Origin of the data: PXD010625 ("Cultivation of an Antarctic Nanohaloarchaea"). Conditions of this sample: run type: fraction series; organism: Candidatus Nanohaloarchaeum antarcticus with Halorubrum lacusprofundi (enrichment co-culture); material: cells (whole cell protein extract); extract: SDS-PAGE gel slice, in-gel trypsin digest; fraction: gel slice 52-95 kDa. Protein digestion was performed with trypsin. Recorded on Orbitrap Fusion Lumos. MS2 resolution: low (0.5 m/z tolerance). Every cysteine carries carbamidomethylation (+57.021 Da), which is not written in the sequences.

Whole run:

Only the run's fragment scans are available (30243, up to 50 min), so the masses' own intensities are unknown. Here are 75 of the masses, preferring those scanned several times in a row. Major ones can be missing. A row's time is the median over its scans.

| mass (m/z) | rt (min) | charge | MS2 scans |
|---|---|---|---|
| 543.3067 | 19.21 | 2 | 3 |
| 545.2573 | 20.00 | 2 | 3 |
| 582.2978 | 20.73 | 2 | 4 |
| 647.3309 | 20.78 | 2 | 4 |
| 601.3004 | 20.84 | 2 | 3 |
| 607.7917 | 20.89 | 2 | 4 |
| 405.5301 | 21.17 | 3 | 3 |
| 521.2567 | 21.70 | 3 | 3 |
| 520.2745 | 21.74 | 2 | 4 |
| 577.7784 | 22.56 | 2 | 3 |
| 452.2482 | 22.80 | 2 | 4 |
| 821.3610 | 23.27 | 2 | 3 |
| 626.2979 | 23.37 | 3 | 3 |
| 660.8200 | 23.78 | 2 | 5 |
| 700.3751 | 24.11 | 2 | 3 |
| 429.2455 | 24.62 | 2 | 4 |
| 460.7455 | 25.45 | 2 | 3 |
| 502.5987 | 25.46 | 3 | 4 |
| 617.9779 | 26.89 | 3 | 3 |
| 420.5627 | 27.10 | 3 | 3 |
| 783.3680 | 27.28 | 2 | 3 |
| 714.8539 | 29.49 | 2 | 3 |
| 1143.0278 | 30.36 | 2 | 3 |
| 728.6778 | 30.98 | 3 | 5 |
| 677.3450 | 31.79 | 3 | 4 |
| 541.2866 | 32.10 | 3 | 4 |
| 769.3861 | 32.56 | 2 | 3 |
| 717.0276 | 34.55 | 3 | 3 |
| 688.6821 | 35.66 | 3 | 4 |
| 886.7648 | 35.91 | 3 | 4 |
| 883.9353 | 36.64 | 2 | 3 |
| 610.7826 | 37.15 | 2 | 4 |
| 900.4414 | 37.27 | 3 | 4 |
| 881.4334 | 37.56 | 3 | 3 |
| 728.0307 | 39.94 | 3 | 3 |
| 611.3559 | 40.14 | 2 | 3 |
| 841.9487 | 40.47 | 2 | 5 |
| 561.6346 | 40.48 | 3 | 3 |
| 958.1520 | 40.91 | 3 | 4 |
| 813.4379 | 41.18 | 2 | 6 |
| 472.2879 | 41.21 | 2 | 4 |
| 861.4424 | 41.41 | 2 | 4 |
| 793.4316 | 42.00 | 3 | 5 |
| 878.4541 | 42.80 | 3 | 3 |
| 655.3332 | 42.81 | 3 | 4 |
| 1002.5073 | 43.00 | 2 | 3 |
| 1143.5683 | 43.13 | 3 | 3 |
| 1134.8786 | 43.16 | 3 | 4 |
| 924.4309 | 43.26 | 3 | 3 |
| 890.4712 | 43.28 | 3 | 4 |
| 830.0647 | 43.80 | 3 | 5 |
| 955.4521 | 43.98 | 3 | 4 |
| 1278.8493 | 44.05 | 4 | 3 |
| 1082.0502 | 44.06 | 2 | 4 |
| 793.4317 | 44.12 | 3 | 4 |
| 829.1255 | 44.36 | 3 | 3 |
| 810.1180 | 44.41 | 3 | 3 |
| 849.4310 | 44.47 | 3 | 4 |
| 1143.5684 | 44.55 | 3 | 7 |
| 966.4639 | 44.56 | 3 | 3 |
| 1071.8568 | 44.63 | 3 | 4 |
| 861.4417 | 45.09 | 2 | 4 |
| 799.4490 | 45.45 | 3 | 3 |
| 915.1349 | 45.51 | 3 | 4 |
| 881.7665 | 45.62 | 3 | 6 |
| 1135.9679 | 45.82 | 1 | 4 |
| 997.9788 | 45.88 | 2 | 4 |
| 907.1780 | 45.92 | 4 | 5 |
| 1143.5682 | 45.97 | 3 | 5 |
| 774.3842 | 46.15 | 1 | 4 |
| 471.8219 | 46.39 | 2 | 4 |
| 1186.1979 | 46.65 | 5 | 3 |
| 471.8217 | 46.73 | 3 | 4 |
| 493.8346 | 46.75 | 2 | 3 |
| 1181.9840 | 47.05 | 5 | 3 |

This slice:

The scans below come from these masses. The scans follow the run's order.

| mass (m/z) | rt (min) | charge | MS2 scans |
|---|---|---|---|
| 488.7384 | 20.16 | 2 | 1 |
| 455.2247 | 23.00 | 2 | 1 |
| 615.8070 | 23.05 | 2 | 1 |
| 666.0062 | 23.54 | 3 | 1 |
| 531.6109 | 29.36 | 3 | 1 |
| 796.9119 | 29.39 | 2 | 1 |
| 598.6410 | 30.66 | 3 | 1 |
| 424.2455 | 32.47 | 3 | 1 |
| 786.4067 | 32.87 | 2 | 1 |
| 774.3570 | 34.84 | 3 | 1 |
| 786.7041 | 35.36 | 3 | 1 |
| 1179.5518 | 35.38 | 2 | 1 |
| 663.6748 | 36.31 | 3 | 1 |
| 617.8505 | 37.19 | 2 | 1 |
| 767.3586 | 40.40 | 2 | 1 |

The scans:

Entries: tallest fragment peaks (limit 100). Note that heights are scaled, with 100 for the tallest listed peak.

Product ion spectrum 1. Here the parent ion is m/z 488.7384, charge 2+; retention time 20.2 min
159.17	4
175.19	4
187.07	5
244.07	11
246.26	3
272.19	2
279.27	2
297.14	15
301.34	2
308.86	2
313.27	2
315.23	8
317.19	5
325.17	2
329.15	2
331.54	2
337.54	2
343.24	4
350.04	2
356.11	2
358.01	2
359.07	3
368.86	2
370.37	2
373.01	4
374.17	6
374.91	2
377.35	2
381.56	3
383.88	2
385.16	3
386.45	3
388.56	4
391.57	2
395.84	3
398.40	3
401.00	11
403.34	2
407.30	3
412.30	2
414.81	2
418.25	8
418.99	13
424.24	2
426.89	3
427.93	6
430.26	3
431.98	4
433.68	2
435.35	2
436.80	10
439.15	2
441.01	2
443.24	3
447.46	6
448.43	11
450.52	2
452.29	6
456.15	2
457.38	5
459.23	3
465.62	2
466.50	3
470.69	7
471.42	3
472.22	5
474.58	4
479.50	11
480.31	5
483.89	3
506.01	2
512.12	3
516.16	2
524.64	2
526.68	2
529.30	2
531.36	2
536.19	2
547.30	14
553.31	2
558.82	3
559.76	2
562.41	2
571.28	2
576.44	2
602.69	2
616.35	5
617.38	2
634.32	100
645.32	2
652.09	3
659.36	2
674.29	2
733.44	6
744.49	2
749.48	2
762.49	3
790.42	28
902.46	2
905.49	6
Match: ADGVSETAAR
Reliability: confident
Fragment annotation: 175.19 y1+; 246.26 y2+; 317.19 y3+; 418.25 y4+; 547.30 y5+; 634.32 y6+; 733.44 y7+; 790.42 y8+; 905.49 y9+; 187.07 b2+; 244.07 b3+; 343.24 b4+; 430.26 b5+; 529.30 y5-H2O+; 616.35 y6-H2O+; 159.17 a2+; 315.23 a4+; 479.50 p-H2O++

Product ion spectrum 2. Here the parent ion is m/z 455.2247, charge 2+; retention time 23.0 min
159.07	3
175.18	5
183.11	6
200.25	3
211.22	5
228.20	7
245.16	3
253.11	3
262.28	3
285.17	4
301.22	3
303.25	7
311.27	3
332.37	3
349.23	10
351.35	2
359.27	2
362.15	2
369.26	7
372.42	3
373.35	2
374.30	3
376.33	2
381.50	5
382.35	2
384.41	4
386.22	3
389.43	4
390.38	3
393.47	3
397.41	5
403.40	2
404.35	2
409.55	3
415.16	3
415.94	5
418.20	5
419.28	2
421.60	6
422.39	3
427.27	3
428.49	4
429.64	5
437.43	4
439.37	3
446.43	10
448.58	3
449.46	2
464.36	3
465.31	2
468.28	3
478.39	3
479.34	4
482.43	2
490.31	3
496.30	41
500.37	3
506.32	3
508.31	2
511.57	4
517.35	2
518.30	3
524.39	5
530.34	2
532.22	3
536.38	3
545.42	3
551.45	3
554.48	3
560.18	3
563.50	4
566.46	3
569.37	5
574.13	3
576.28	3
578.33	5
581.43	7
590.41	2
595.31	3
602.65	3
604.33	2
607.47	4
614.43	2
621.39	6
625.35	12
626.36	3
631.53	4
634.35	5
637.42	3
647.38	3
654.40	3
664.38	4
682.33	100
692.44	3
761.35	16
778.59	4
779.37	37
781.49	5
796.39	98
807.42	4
Match: INGEFSSR
Reliability: confident
Fragment annotation: 175.18 y1+; 262.28 y2+; 349.23 y3+; 496.30 y4+; 625.35 y5+; 682.33 y6+; 796.39 y7+; 228.20 b2+; 285.17 b3+; 664.38 y6-H2O+; 779.37 y7-NH3+; 211.22 b2-NH3+; 446.43 p-H2O++; 626.36 y5+ isotope

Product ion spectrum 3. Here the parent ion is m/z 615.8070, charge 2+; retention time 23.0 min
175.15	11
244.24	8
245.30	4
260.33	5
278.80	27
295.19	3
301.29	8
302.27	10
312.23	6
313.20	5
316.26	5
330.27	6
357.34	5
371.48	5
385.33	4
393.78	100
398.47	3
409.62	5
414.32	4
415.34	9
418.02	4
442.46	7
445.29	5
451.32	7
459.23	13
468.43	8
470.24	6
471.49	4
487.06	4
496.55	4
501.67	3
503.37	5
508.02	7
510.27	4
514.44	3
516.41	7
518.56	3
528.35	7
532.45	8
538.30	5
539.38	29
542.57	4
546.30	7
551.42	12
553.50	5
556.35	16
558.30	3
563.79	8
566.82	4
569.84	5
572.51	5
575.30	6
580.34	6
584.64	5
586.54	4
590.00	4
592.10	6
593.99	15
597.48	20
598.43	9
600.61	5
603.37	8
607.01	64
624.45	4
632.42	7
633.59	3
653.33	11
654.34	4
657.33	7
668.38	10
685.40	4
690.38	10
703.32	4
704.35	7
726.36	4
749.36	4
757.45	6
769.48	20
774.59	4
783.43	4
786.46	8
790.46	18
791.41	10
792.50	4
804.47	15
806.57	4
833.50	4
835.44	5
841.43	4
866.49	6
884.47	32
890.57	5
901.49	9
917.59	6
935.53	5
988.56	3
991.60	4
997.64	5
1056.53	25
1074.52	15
Match: [+42.0106]-SSLDTEPQRR
Reliability: confident
Fragment annotation: 175.15 y1+; 459.23 y3+; 556.35 y4+; 685.40 y5+; 786.46 y6+; 393.78 y6++; 901.49 y7+; 551.42 y9++; 330.27 b3+; 445.29 b4+; 546.30 b5+; 1056.53 b9+; 539.38 y4-NH3+; 668.38 y5-NH3+; 769.48 y6-NH3+; 884.47 y7-NH3+; 312.23 b3-H2O+; 528.35 b5-H2O+; 657.33 b6-H2O+; 302.27 a3+; 607.01 p-H2O++

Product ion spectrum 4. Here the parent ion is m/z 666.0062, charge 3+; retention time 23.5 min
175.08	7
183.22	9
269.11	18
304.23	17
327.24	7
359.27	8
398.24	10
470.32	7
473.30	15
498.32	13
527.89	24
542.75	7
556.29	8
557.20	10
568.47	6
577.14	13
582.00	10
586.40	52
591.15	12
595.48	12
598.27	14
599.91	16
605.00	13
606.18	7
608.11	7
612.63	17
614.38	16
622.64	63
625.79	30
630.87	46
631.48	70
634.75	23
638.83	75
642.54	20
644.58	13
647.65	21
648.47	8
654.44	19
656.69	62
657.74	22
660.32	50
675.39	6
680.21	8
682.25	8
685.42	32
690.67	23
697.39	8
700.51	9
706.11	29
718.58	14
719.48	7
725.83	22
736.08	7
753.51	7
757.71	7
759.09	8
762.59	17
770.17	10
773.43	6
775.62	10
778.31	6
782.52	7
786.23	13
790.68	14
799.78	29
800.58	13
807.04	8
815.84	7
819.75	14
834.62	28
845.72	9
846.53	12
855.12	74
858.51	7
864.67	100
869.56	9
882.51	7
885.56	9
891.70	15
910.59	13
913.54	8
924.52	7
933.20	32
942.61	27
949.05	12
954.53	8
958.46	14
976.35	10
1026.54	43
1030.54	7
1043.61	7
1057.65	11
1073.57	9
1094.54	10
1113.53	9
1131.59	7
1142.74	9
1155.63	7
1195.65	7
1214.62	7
Match: MHEQRKEDGSLVLNPSR
Reliability: confident
Fragment annotation: 175.08 y1+; 359.27 y3+; 473.30 y4+; 586.40 y5+; 685.42 y6+; 885.56 y8+; 942.61 y9+; 1057.65 y10+; 736.08 y13++; 864.67 y15++; 933.20 y16++; 622.64 y16+++; 269.11 b2+; 398.24 b3+; 682.25 b5+; 470.32 b7++; 527.89 b8++; 556.29 b9++; 599.91 b10++; 656.69 b11++; 706.11 b12++; 762.59 b13++; 819.75 b14++; 568.47 y5-H2O+; 753.51 b13-H2O++; 660.32 p-H2O+++

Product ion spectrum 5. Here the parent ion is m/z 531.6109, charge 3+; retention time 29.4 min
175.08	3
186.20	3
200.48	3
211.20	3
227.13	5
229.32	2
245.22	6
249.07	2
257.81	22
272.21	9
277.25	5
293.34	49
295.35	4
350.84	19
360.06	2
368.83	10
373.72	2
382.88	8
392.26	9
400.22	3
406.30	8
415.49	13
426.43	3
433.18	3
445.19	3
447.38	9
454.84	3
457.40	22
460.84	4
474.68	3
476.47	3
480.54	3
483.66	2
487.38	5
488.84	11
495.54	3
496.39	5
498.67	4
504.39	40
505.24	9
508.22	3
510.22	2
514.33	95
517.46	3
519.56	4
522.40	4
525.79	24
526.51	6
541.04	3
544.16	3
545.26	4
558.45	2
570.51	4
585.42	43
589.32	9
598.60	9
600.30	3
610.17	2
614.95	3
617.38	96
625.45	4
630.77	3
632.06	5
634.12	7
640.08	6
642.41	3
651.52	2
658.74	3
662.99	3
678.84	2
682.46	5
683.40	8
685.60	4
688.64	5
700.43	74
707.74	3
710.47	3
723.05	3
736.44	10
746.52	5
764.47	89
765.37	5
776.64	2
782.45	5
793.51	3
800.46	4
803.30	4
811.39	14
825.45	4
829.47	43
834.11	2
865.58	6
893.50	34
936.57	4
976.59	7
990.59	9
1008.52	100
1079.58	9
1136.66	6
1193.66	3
Match: ARFELFEDAGGKPR
Reliability: confident
Fragment annotation: 175.08 y1+; 272.21 y2+; 400.22 y3+; 457.40 y4+; 514.33 y5+; 257.81 y5++; 585.42 y6+; 293.34 y6++; 700.43 y7+; 350.84 y7++; 829.47 y8+; 415.49 y8++; 976.59 y9+; 488.84 y9++; 504.39 b4+; 617.38 b5+; 764.47 b6+; 382.88 b6++; 893.50 b7+; 447.38 b7++; 1008.52 b8+; 1079.58 b9+; 1136.66 b10+; 1193.66 b11+; 406.30 y8-H2O++; 211.20 b2-NH3+; 990.59 b8-H2O+; 736.44 a6+; 683.40 y12++ or y7-NH3+; 525.79 p-H2O+++; 505.24 b4+ isotope; 765.37 b6+ isotope

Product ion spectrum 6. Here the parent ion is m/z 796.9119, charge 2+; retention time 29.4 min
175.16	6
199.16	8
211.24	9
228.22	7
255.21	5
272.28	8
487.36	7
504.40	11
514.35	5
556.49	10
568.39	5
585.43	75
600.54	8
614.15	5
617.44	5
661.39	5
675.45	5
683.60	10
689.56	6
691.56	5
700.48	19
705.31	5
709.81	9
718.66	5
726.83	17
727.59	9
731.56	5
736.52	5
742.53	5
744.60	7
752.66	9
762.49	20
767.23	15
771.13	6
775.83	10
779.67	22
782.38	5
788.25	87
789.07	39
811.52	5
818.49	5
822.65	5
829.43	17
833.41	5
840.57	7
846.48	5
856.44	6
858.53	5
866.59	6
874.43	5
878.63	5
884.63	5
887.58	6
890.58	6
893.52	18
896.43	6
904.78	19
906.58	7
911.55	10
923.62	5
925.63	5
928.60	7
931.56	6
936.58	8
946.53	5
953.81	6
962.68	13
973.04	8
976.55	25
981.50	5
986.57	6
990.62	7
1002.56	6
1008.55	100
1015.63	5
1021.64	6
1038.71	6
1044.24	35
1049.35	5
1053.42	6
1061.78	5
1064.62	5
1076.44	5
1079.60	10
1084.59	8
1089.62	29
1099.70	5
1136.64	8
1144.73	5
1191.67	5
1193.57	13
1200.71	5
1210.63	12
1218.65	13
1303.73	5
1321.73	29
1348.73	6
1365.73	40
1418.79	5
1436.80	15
Same neutral mass as scan 5, at another charge and at about the same time. Shared peaks include that scan's b11+, y1+, y2+, y5+, y6+, y7+, y8+ and y9+.
Match: ARFELFEDAGGKPR
Reliability: confident
Fragment annotation: 175.16 y1+; 272.28 y2+; 514.35 y5+; 585.43 y6+; 700.48 y7+; 829.43 y8+; 976.55 y9+; 1089.62 y10+; 1218.65 y11+; 1365.73 y12+; 683.60 y12++; 228.22 b2+; 504.40 b4+; 617.44 b5+; 893.52 b7+; 1008.55 b8+; 1079.60 b9+; 1136.64 b10+; 1193.57 b11+; 1321.73 b12+; 1418.79 b13+; 255.21 y2-NH3+; 568.39 y6-NH3+; 811.52 y8-H2O+; 1200.71 y11-H2O+; 1348.73 y12-NH3+; 752.66 y13-H2O++; 211.24 b2-NH3+; 487.36 b4-NH3+; 990.62 b8-H2O+; 1303.73 b12-H2O+; 736.52 a6+; 788.25 p-H2O++

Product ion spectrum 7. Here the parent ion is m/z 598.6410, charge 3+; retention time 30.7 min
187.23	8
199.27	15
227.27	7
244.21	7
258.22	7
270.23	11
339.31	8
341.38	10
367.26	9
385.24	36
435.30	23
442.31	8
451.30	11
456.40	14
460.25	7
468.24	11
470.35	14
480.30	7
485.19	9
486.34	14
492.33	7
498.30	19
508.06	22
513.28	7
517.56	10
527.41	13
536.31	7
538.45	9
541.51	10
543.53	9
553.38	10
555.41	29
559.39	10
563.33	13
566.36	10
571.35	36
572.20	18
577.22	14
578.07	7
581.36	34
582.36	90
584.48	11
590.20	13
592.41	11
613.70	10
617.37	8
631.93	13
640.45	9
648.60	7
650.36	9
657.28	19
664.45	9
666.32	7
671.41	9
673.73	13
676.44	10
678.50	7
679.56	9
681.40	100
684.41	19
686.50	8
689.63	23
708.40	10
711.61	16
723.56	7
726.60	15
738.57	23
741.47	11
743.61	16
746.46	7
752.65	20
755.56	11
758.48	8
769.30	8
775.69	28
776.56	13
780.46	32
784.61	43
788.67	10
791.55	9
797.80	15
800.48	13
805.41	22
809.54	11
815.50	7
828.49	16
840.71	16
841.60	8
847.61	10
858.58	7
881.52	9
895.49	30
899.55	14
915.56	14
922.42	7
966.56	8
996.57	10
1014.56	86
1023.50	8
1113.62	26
Match: VDKIVESGADVVFCQK
Reliability: confident
Fragment annotation: 435.30 y3+; 582.36 y4+; 681.40 y5+; 341.38 y5++; 780.46 y6+; 895.49 y7+; 966.56 y8+; 1023.50 y9+; 726.60 y13++; 456.40 b4+; 555.41 b5+; 684.41 b6+; 828.49 b8+; 899.55 b9+; 1014.56 b10+; 508.06 b10++; 1113.62 b11+; 258.22 y2-NH3+; 881.52 b9-H2O+; 996.57 b10-H2O+; 815.50 b15-H2O++; 187.23 a2+; 527.41 a5+ or y14+++

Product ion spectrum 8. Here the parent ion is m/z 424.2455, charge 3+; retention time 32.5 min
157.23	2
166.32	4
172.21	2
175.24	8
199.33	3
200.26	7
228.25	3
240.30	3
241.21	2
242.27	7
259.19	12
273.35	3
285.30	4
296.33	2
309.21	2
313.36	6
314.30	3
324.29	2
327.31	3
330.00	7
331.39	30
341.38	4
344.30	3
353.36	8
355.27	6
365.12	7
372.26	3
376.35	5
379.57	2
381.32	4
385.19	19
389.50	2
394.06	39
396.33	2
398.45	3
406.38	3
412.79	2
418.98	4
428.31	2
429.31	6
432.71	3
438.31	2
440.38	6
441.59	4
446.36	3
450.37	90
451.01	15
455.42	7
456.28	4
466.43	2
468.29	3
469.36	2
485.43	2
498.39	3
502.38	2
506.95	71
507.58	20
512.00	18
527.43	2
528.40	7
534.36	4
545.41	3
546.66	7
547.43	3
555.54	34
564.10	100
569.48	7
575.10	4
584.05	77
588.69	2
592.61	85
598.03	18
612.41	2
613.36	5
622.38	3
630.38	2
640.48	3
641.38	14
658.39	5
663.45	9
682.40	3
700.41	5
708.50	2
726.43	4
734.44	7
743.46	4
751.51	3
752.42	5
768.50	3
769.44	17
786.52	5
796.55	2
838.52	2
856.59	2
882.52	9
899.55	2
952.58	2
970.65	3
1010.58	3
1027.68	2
Match: SGNLLQLVDRR
Reliability: confident
Fragment annotation: 175.24 y1+; 331.39 y2+; 446.36 y3+; 545.41 y4+; 786.52 y6+; 394.06 y6++; 899.55 y7+; 450.37 y7++; 506.95 y8++; 564.10 y9++; 592.61 y10++; 259.19 b3+; 372.26 b4+; 485.43 b5+; 613.36 b6+; 726.43 b7+; 641.38 y5-NH3+; 769.44 y6-NH3+; 882.52 y7-NH3+; 385.19 y6-H2O++ or y6-NH3++

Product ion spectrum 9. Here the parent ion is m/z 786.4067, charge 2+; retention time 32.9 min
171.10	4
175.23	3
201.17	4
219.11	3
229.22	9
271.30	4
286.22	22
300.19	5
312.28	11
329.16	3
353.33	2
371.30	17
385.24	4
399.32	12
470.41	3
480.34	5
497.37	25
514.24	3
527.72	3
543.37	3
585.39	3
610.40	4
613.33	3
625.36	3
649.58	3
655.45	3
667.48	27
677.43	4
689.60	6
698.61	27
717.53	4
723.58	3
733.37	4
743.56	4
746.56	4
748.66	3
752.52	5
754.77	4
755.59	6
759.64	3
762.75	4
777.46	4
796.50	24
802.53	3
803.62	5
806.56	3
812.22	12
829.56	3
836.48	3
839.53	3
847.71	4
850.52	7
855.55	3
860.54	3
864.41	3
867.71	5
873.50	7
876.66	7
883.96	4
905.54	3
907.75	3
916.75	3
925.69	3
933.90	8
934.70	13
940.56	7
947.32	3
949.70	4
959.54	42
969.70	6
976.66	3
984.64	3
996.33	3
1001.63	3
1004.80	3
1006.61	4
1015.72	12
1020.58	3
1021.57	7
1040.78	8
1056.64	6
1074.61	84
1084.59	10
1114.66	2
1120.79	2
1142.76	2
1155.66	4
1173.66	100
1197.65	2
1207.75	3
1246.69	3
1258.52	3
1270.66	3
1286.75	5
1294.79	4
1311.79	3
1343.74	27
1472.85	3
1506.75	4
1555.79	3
Match: VEGIVDYEGLPAGPR
Reliability: confident
Fragment annotation: 175.23 y1+; 497.37 y5+; 610.40 y6+; 667.48 y7+; 796.50 y8+; 959.54 y9+; 1074.61 y10+; 1173.66 y11+; 1286.75 y12+; 1343.74 y13+; 1472.85 y14+; 229.22 b2+; 286.22 b3+; 399.32 b4+; 613.33 b6+; 905.54 b8+; 312.28 y3-NH3+; 1056.64 y10-H2O+; 201.17 a2+; 371.30 a4+; 470.41 a5+; 585.39 a6+

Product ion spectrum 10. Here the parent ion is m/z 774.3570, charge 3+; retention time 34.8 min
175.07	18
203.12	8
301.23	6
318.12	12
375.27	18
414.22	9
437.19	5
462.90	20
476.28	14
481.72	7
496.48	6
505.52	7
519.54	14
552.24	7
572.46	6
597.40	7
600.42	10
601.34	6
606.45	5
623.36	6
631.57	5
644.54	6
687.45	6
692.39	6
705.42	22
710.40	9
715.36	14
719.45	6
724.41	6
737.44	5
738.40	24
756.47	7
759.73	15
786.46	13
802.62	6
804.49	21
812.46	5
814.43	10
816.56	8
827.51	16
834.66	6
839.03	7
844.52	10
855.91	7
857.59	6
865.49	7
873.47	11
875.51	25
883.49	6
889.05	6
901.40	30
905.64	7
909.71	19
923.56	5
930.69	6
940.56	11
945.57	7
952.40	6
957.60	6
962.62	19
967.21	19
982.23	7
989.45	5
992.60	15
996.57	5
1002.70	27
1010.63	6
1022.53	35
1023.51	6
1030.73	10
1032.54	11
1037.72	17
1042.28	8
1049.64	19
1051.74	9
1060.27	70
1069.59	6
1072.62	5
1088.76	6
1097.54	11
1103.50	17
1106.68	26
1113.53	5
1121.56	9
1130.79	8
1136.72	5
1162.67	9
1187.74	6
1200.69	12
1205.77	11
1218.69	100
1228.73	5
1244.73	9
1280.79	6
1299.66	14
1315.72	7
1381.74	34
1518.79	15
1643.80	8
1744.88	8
Match: AMDADGELHYPVFAVNDTPMK
Reliability: confident
Fragment annotation: 375.27 y3+; 476.28 y4+; 705.42 y6+; 804.49 y7+; 875.51 y8+; 1022.53 y9+; 1121.56 y10+; 1218.69 y11+; 1381.74 y12+; 1518.79 y13+; 816.56 y14++; 909.71 y16++; 967.21 y17++; 1002.70 y18++; 1060.27 y19++; 203.12 b2+; 318.12 b3+; 940.56 b9+; 1103.50 b10+; 1299.66 b12+; 923.56 b17++; 687.45 y6-H2O+; 786.46 y7-H2O+; 175.07 a2+; 759.73 b14++ or y13++; 1200.69 b11+ or y11-H2O+; 1023.51 y9+ isotope

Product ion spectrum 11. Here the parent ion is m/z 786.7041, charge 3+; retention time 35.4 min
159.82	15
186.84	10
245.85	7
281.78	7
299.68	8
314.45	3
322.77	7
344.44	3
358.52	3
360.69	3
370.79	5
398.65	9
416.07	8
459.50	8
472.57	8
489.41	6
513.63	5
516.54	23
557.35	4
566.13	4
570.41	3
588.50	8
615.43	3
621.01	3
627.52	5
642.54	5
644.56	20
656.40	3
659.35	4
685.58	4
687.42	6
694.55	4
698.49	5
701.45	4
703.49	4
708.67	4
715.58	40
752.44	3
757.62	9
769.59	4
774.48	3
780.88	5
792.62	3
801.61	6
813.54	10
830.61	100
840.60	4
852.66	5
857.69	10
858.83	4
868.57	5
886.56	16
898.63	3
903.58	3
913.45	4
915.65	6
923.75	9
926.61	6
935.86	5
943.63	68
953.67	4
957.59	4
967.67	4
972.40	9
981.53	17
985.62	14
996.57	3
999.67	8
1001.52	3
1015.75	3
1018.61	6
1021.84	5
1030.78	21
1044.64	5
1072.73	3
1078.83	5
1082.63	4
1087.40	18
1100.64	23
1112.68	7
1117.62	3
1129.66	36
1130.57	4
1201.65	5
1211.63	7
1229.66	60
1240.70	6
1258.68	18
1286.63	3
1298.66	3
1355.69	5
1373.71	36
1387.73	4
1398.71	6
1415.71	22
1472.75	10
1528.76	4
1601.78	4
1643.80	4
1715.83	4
Match: GKLVDEDEVDEWLDAQGHFR
Reliability: confident
Fragment annotation: 459.50 y3+; 516.54 y4+; 644.56 y5+; 715.58 y6+; 830.61 y7+; 416.07 y7++; 943.63 y8+; 1129.66 y9+; 1258.68 y10+; 1373.71 y11+; 1472.75 y12+; 1601.78 y13+; 801.61 y13++; 923.75 y15++; 1030.78 y17++; 1087.40 y18++; 398.65 b4+; 513.63 b5+; 642.54 b6+; 757.62 b7+; 886.56 b8+; 985.62 b9+; 1100.64 b10+; 1229.66 b11+; 615.43 b11++; 1415.71 b12+; 708.67 b12++; 1528.76 b13+; 1643.80 b14+; 698.49 y6-NH3+; 926.61 y8-NH3+; 1112.68 y9-NH3+; 868.57 b8-H2O+; 967.67 b9-H2O+; 1082.63 b10-H2O+; 1211.63 b11-H2O+; 813.54 y7-NH3+ or b14-H2O++; 972.40 y16-H2O++ or y16-NH3++; 1130.57 y9+ isotope

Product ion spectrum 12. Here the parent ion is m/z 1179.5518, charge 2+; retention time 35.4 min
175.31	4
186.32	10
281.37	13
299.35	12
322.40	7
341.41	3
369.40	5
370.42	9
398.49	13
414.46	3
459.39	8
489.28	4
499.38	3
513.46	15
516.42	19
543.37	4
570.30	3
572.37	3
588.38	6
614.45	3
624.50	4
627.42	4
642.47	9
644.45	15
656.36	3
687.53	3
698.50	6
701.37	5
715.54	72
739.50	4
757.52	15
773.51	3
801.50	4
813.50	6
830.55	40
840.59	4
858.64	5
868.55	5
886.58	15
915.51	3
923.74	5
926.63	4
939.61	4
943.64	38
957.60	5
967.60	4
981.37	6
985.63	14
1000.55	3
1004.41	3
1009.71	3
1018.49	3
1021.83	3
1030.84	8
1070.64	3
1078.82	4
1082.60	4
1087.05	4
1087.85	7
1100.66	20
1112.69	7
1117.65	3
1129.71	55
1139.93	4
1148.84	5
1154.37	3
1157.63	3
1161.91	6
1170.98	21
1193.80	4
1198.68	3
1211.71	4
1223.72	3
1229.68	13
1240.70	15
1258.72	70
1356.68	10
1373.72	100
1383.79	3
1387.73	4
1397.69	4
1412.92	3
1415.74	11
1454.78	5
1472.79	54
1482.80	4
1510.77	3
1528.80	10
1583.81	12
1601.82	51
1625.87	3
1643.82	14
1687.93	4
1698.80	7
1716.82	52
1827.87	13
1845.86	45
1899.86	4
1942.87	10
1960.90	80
The same neutral mass as scan 11, at another charge and at about the same time. Recurring here: that scan's y8+, y9+, y10+, y11+, y12+, y13+, y13++ and y15++.
Match: GKLVDEDEVDEWLDAQGHFR
Reliability: confident
Fragment annotation: 175.31 y1+; 322.40 y2+; 459.39 y3+; 516.42 y4+; 644.45 y5+; 715.54 y6+; 830.55 y7+; 943.64 y8+; 1129.71 y9+; 1258.72 y10+; 1373.72 y11+; 687.53 y11++; 1472.79 y12+; 1601.82 y13+; 801.50 y13++; 1716.82 y14+; 1845.86 y15+; 923.74 y15++; 1960.90 y16+; 186.32 b2+; 299.35 b3+; 398.49 b4+; 513.46 b5+; 642.47 b6+; 757.52 b7+; 886.58 b8+; 985.63 b9+; 1100.66 b10+; 1229.68 b11+; 1415.74 b12+; 1528.80 b13+; 1643.82 b14+; 1899.86 b17+; 499.38 y4-NH3+; 627.42 y5-NH3+; 698.50 y6-NH3+; 813.50 y7-NH3+; 926.63 y8-NH3+; 1112.69 y9-NH3+; 1240.70 y10-H2O+; 1356.68 y11-NH3+; 1454.78 y12-H2O+; 1583.81 y13-H2O+; 1698.80 y14-H2O+; 1827.87 y15-H2O+; 1942.87 y16-H2O+; 281.37 b3-H2O+; 624.50 b6-H2O+; 739.50 b7-H2O+; 868.55 b8-H2O+; 967.60 b9-H2O+; 1082.60 b10-H2O+; 1211.71 b11-H2O+; 1397.69 b12-H2O+; 1510.77 b13-H2O+; 1625.87 b14-H2O+; 370.42 a4+; 614.45 a6+; 858.64 a8+; 957.60 a9+; 1387.73 a12+; 1170.98 p-H2O++

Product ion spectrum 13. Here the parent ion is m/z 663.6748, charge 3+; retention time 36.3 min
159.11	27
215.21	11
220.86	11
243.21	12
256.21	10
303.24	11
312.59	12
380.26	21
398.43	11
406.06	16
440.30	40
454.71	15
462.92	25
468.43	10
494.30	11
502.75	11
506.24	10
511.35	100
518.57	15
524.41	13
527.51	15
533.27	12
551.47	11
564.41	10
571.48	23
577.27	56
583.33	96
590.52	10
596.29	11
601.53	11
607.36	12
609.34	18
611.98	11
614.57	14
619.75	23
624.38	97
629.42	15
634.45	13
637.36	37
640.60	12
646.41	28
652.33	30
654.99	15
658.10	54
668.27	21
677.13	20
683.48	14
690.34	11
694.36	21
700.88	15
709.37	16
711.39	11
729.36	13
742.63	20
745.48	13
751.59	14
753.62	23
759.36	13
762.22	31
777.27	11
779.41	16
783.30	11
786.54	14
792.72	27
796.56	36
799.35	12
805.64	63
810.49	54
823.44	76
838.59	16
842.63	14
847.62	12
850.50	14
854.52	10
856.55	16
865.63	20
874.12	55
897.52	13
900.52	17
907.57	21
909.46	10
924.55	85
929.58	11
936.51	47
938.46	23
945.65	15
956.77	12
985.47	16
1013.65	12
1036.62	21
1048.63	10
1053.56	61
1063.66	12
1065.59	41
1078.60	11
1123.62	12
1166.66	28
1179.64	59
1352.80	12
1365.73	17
Match: unassigned

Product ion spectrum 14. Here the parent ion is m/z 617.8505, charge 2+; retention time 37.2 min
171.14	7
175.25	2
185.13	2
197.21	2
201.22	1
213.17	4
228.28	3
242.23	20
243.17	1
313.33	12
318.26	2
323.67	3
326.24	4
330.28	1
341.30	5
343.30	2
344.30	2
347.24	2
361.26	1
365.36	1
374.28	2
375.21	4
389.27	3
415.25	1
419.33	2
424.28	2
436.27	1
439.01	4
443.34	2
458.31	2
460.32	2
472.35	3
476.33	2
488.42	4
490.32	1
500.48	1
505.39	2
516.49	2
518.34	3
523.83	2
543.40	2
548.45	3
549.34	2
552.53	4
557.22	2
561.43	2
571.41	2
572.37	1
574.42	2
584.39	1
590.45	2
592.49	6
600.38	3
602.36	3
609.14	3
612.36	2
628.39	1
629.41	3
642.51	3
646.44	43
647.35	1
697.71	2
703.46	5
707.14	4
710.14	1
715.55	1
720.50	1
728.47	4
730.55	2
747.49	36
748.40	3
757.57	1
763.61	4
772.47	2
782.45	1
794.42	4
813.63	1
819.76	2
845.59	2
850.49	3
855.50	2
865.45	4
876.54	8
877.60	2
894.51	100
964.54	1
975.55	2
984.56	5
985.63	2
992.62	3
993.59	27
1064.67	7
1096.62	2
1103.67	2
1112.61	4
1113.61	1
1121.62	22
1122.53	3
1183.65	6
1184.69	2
Match: IGAVFTPLNFR
Reliability: confident
Fragment annotation: 646.44 y5+; 747.49 y6+; 894.51 y7+; 993.59 y8+; 1064.67 y9+; 1121.62 y10+; 171.14 b2+; 242.23 b3+; 341.30 b4+; 488.42 b5+; 629.41 y5-NH3+; 876.54 y7-H2O+; 1103.67 y10-H2O+; 571.41 b6-H2O+; 313.33 a4+; 460.32 a5+; 647.35 y5+ isotope; 748.40 y6+ isotope; 877.60 y7-H2O+ isotope; 1122.53 y10+ isotope

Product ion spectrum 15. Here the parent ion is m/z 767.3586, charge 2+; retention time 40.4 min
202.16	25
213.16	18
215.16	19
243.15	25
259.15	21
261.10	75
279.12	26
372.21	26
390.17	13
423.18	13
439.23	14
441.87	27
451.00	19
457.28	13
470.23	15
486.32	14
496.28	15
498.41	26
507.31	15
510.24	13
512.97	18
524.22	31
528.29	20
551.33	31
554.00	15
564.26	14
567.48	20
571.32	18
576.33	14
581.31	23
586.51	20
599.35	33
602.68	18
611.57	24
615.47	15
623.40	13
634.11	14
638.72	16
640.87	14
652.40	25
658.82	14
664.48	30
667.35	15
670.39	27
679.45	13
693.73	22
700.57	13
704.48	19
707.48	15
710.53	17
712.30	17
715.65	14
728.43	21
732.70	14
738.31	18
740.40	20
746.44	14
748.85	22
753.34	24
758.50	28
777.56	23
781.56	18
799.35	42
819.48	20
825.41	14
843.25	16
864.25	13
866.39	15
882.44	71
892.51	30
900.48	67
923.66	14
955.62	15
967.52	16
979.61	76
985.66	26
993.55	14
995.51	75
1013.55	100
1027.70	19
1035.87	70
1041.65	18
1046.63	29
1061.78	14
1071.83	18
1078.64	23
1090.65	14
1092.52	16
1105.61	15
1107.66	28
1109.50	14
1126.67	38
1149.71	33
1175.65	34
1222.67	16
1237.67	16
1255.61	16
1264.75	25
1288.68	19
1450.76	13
Match: GPGSSAAAAETLLEEM
Reliability: confident
Fragment annotation: 279.12 y2+; 457.28 b6+; 528.29 b7+; 599.35 b8+; 670.39 b9+; 799.35 b10+; 900.48 b11+; 1013.55 b12+; 1126.67 b13+; 1255.61 b14+; 390.17 y3-H2O+; 439.23 b6-H2O+; 510.24 b7-H2O+; 581.31 b8-H2O+; 652.40 b9-H2O+; 882.44 b11-H2O+; 995.51 b12-H2O+; 1237.67 b14-H2O+; 758.50 p-H2O++

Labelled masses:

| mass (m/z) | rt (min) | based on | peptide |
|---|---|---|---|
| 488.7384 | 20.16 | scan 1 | ADGVSETAAR |
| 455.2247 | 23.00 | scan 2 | INGEFSSR |
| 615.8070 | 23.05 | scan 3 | [+42.0106]-SSLDTEPQRR |
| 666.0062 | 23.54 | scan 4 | MHEQRKEDGSLVLNPSR |
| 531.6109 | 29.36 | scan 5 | ARFELFEDAGGKPR |
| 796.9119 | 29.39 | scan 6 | ARFELFEDAGGKPR |
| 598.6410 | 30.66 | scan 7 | VDKIVESGADVVFCQK |
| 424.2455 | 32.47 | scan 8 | SGNLLQLVDRR |
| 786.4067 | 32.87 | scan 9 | VEGIVDYEGLPAGPR |
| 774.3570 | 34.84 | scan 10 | AMDADGELHYPVFAVNDTPMK |
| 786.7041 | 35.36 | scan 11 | GKLVDEDEVDEWLDAQGHFR |
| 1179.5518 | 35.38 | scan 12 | GKLVDEDEVDEWLDAQGHFR |
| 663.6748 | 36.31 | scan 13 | not assigned |
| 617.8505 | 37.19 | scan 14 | IGAVFTPLNFR |
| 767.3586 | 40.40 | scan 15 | GPGSSAAAAETLLEEM |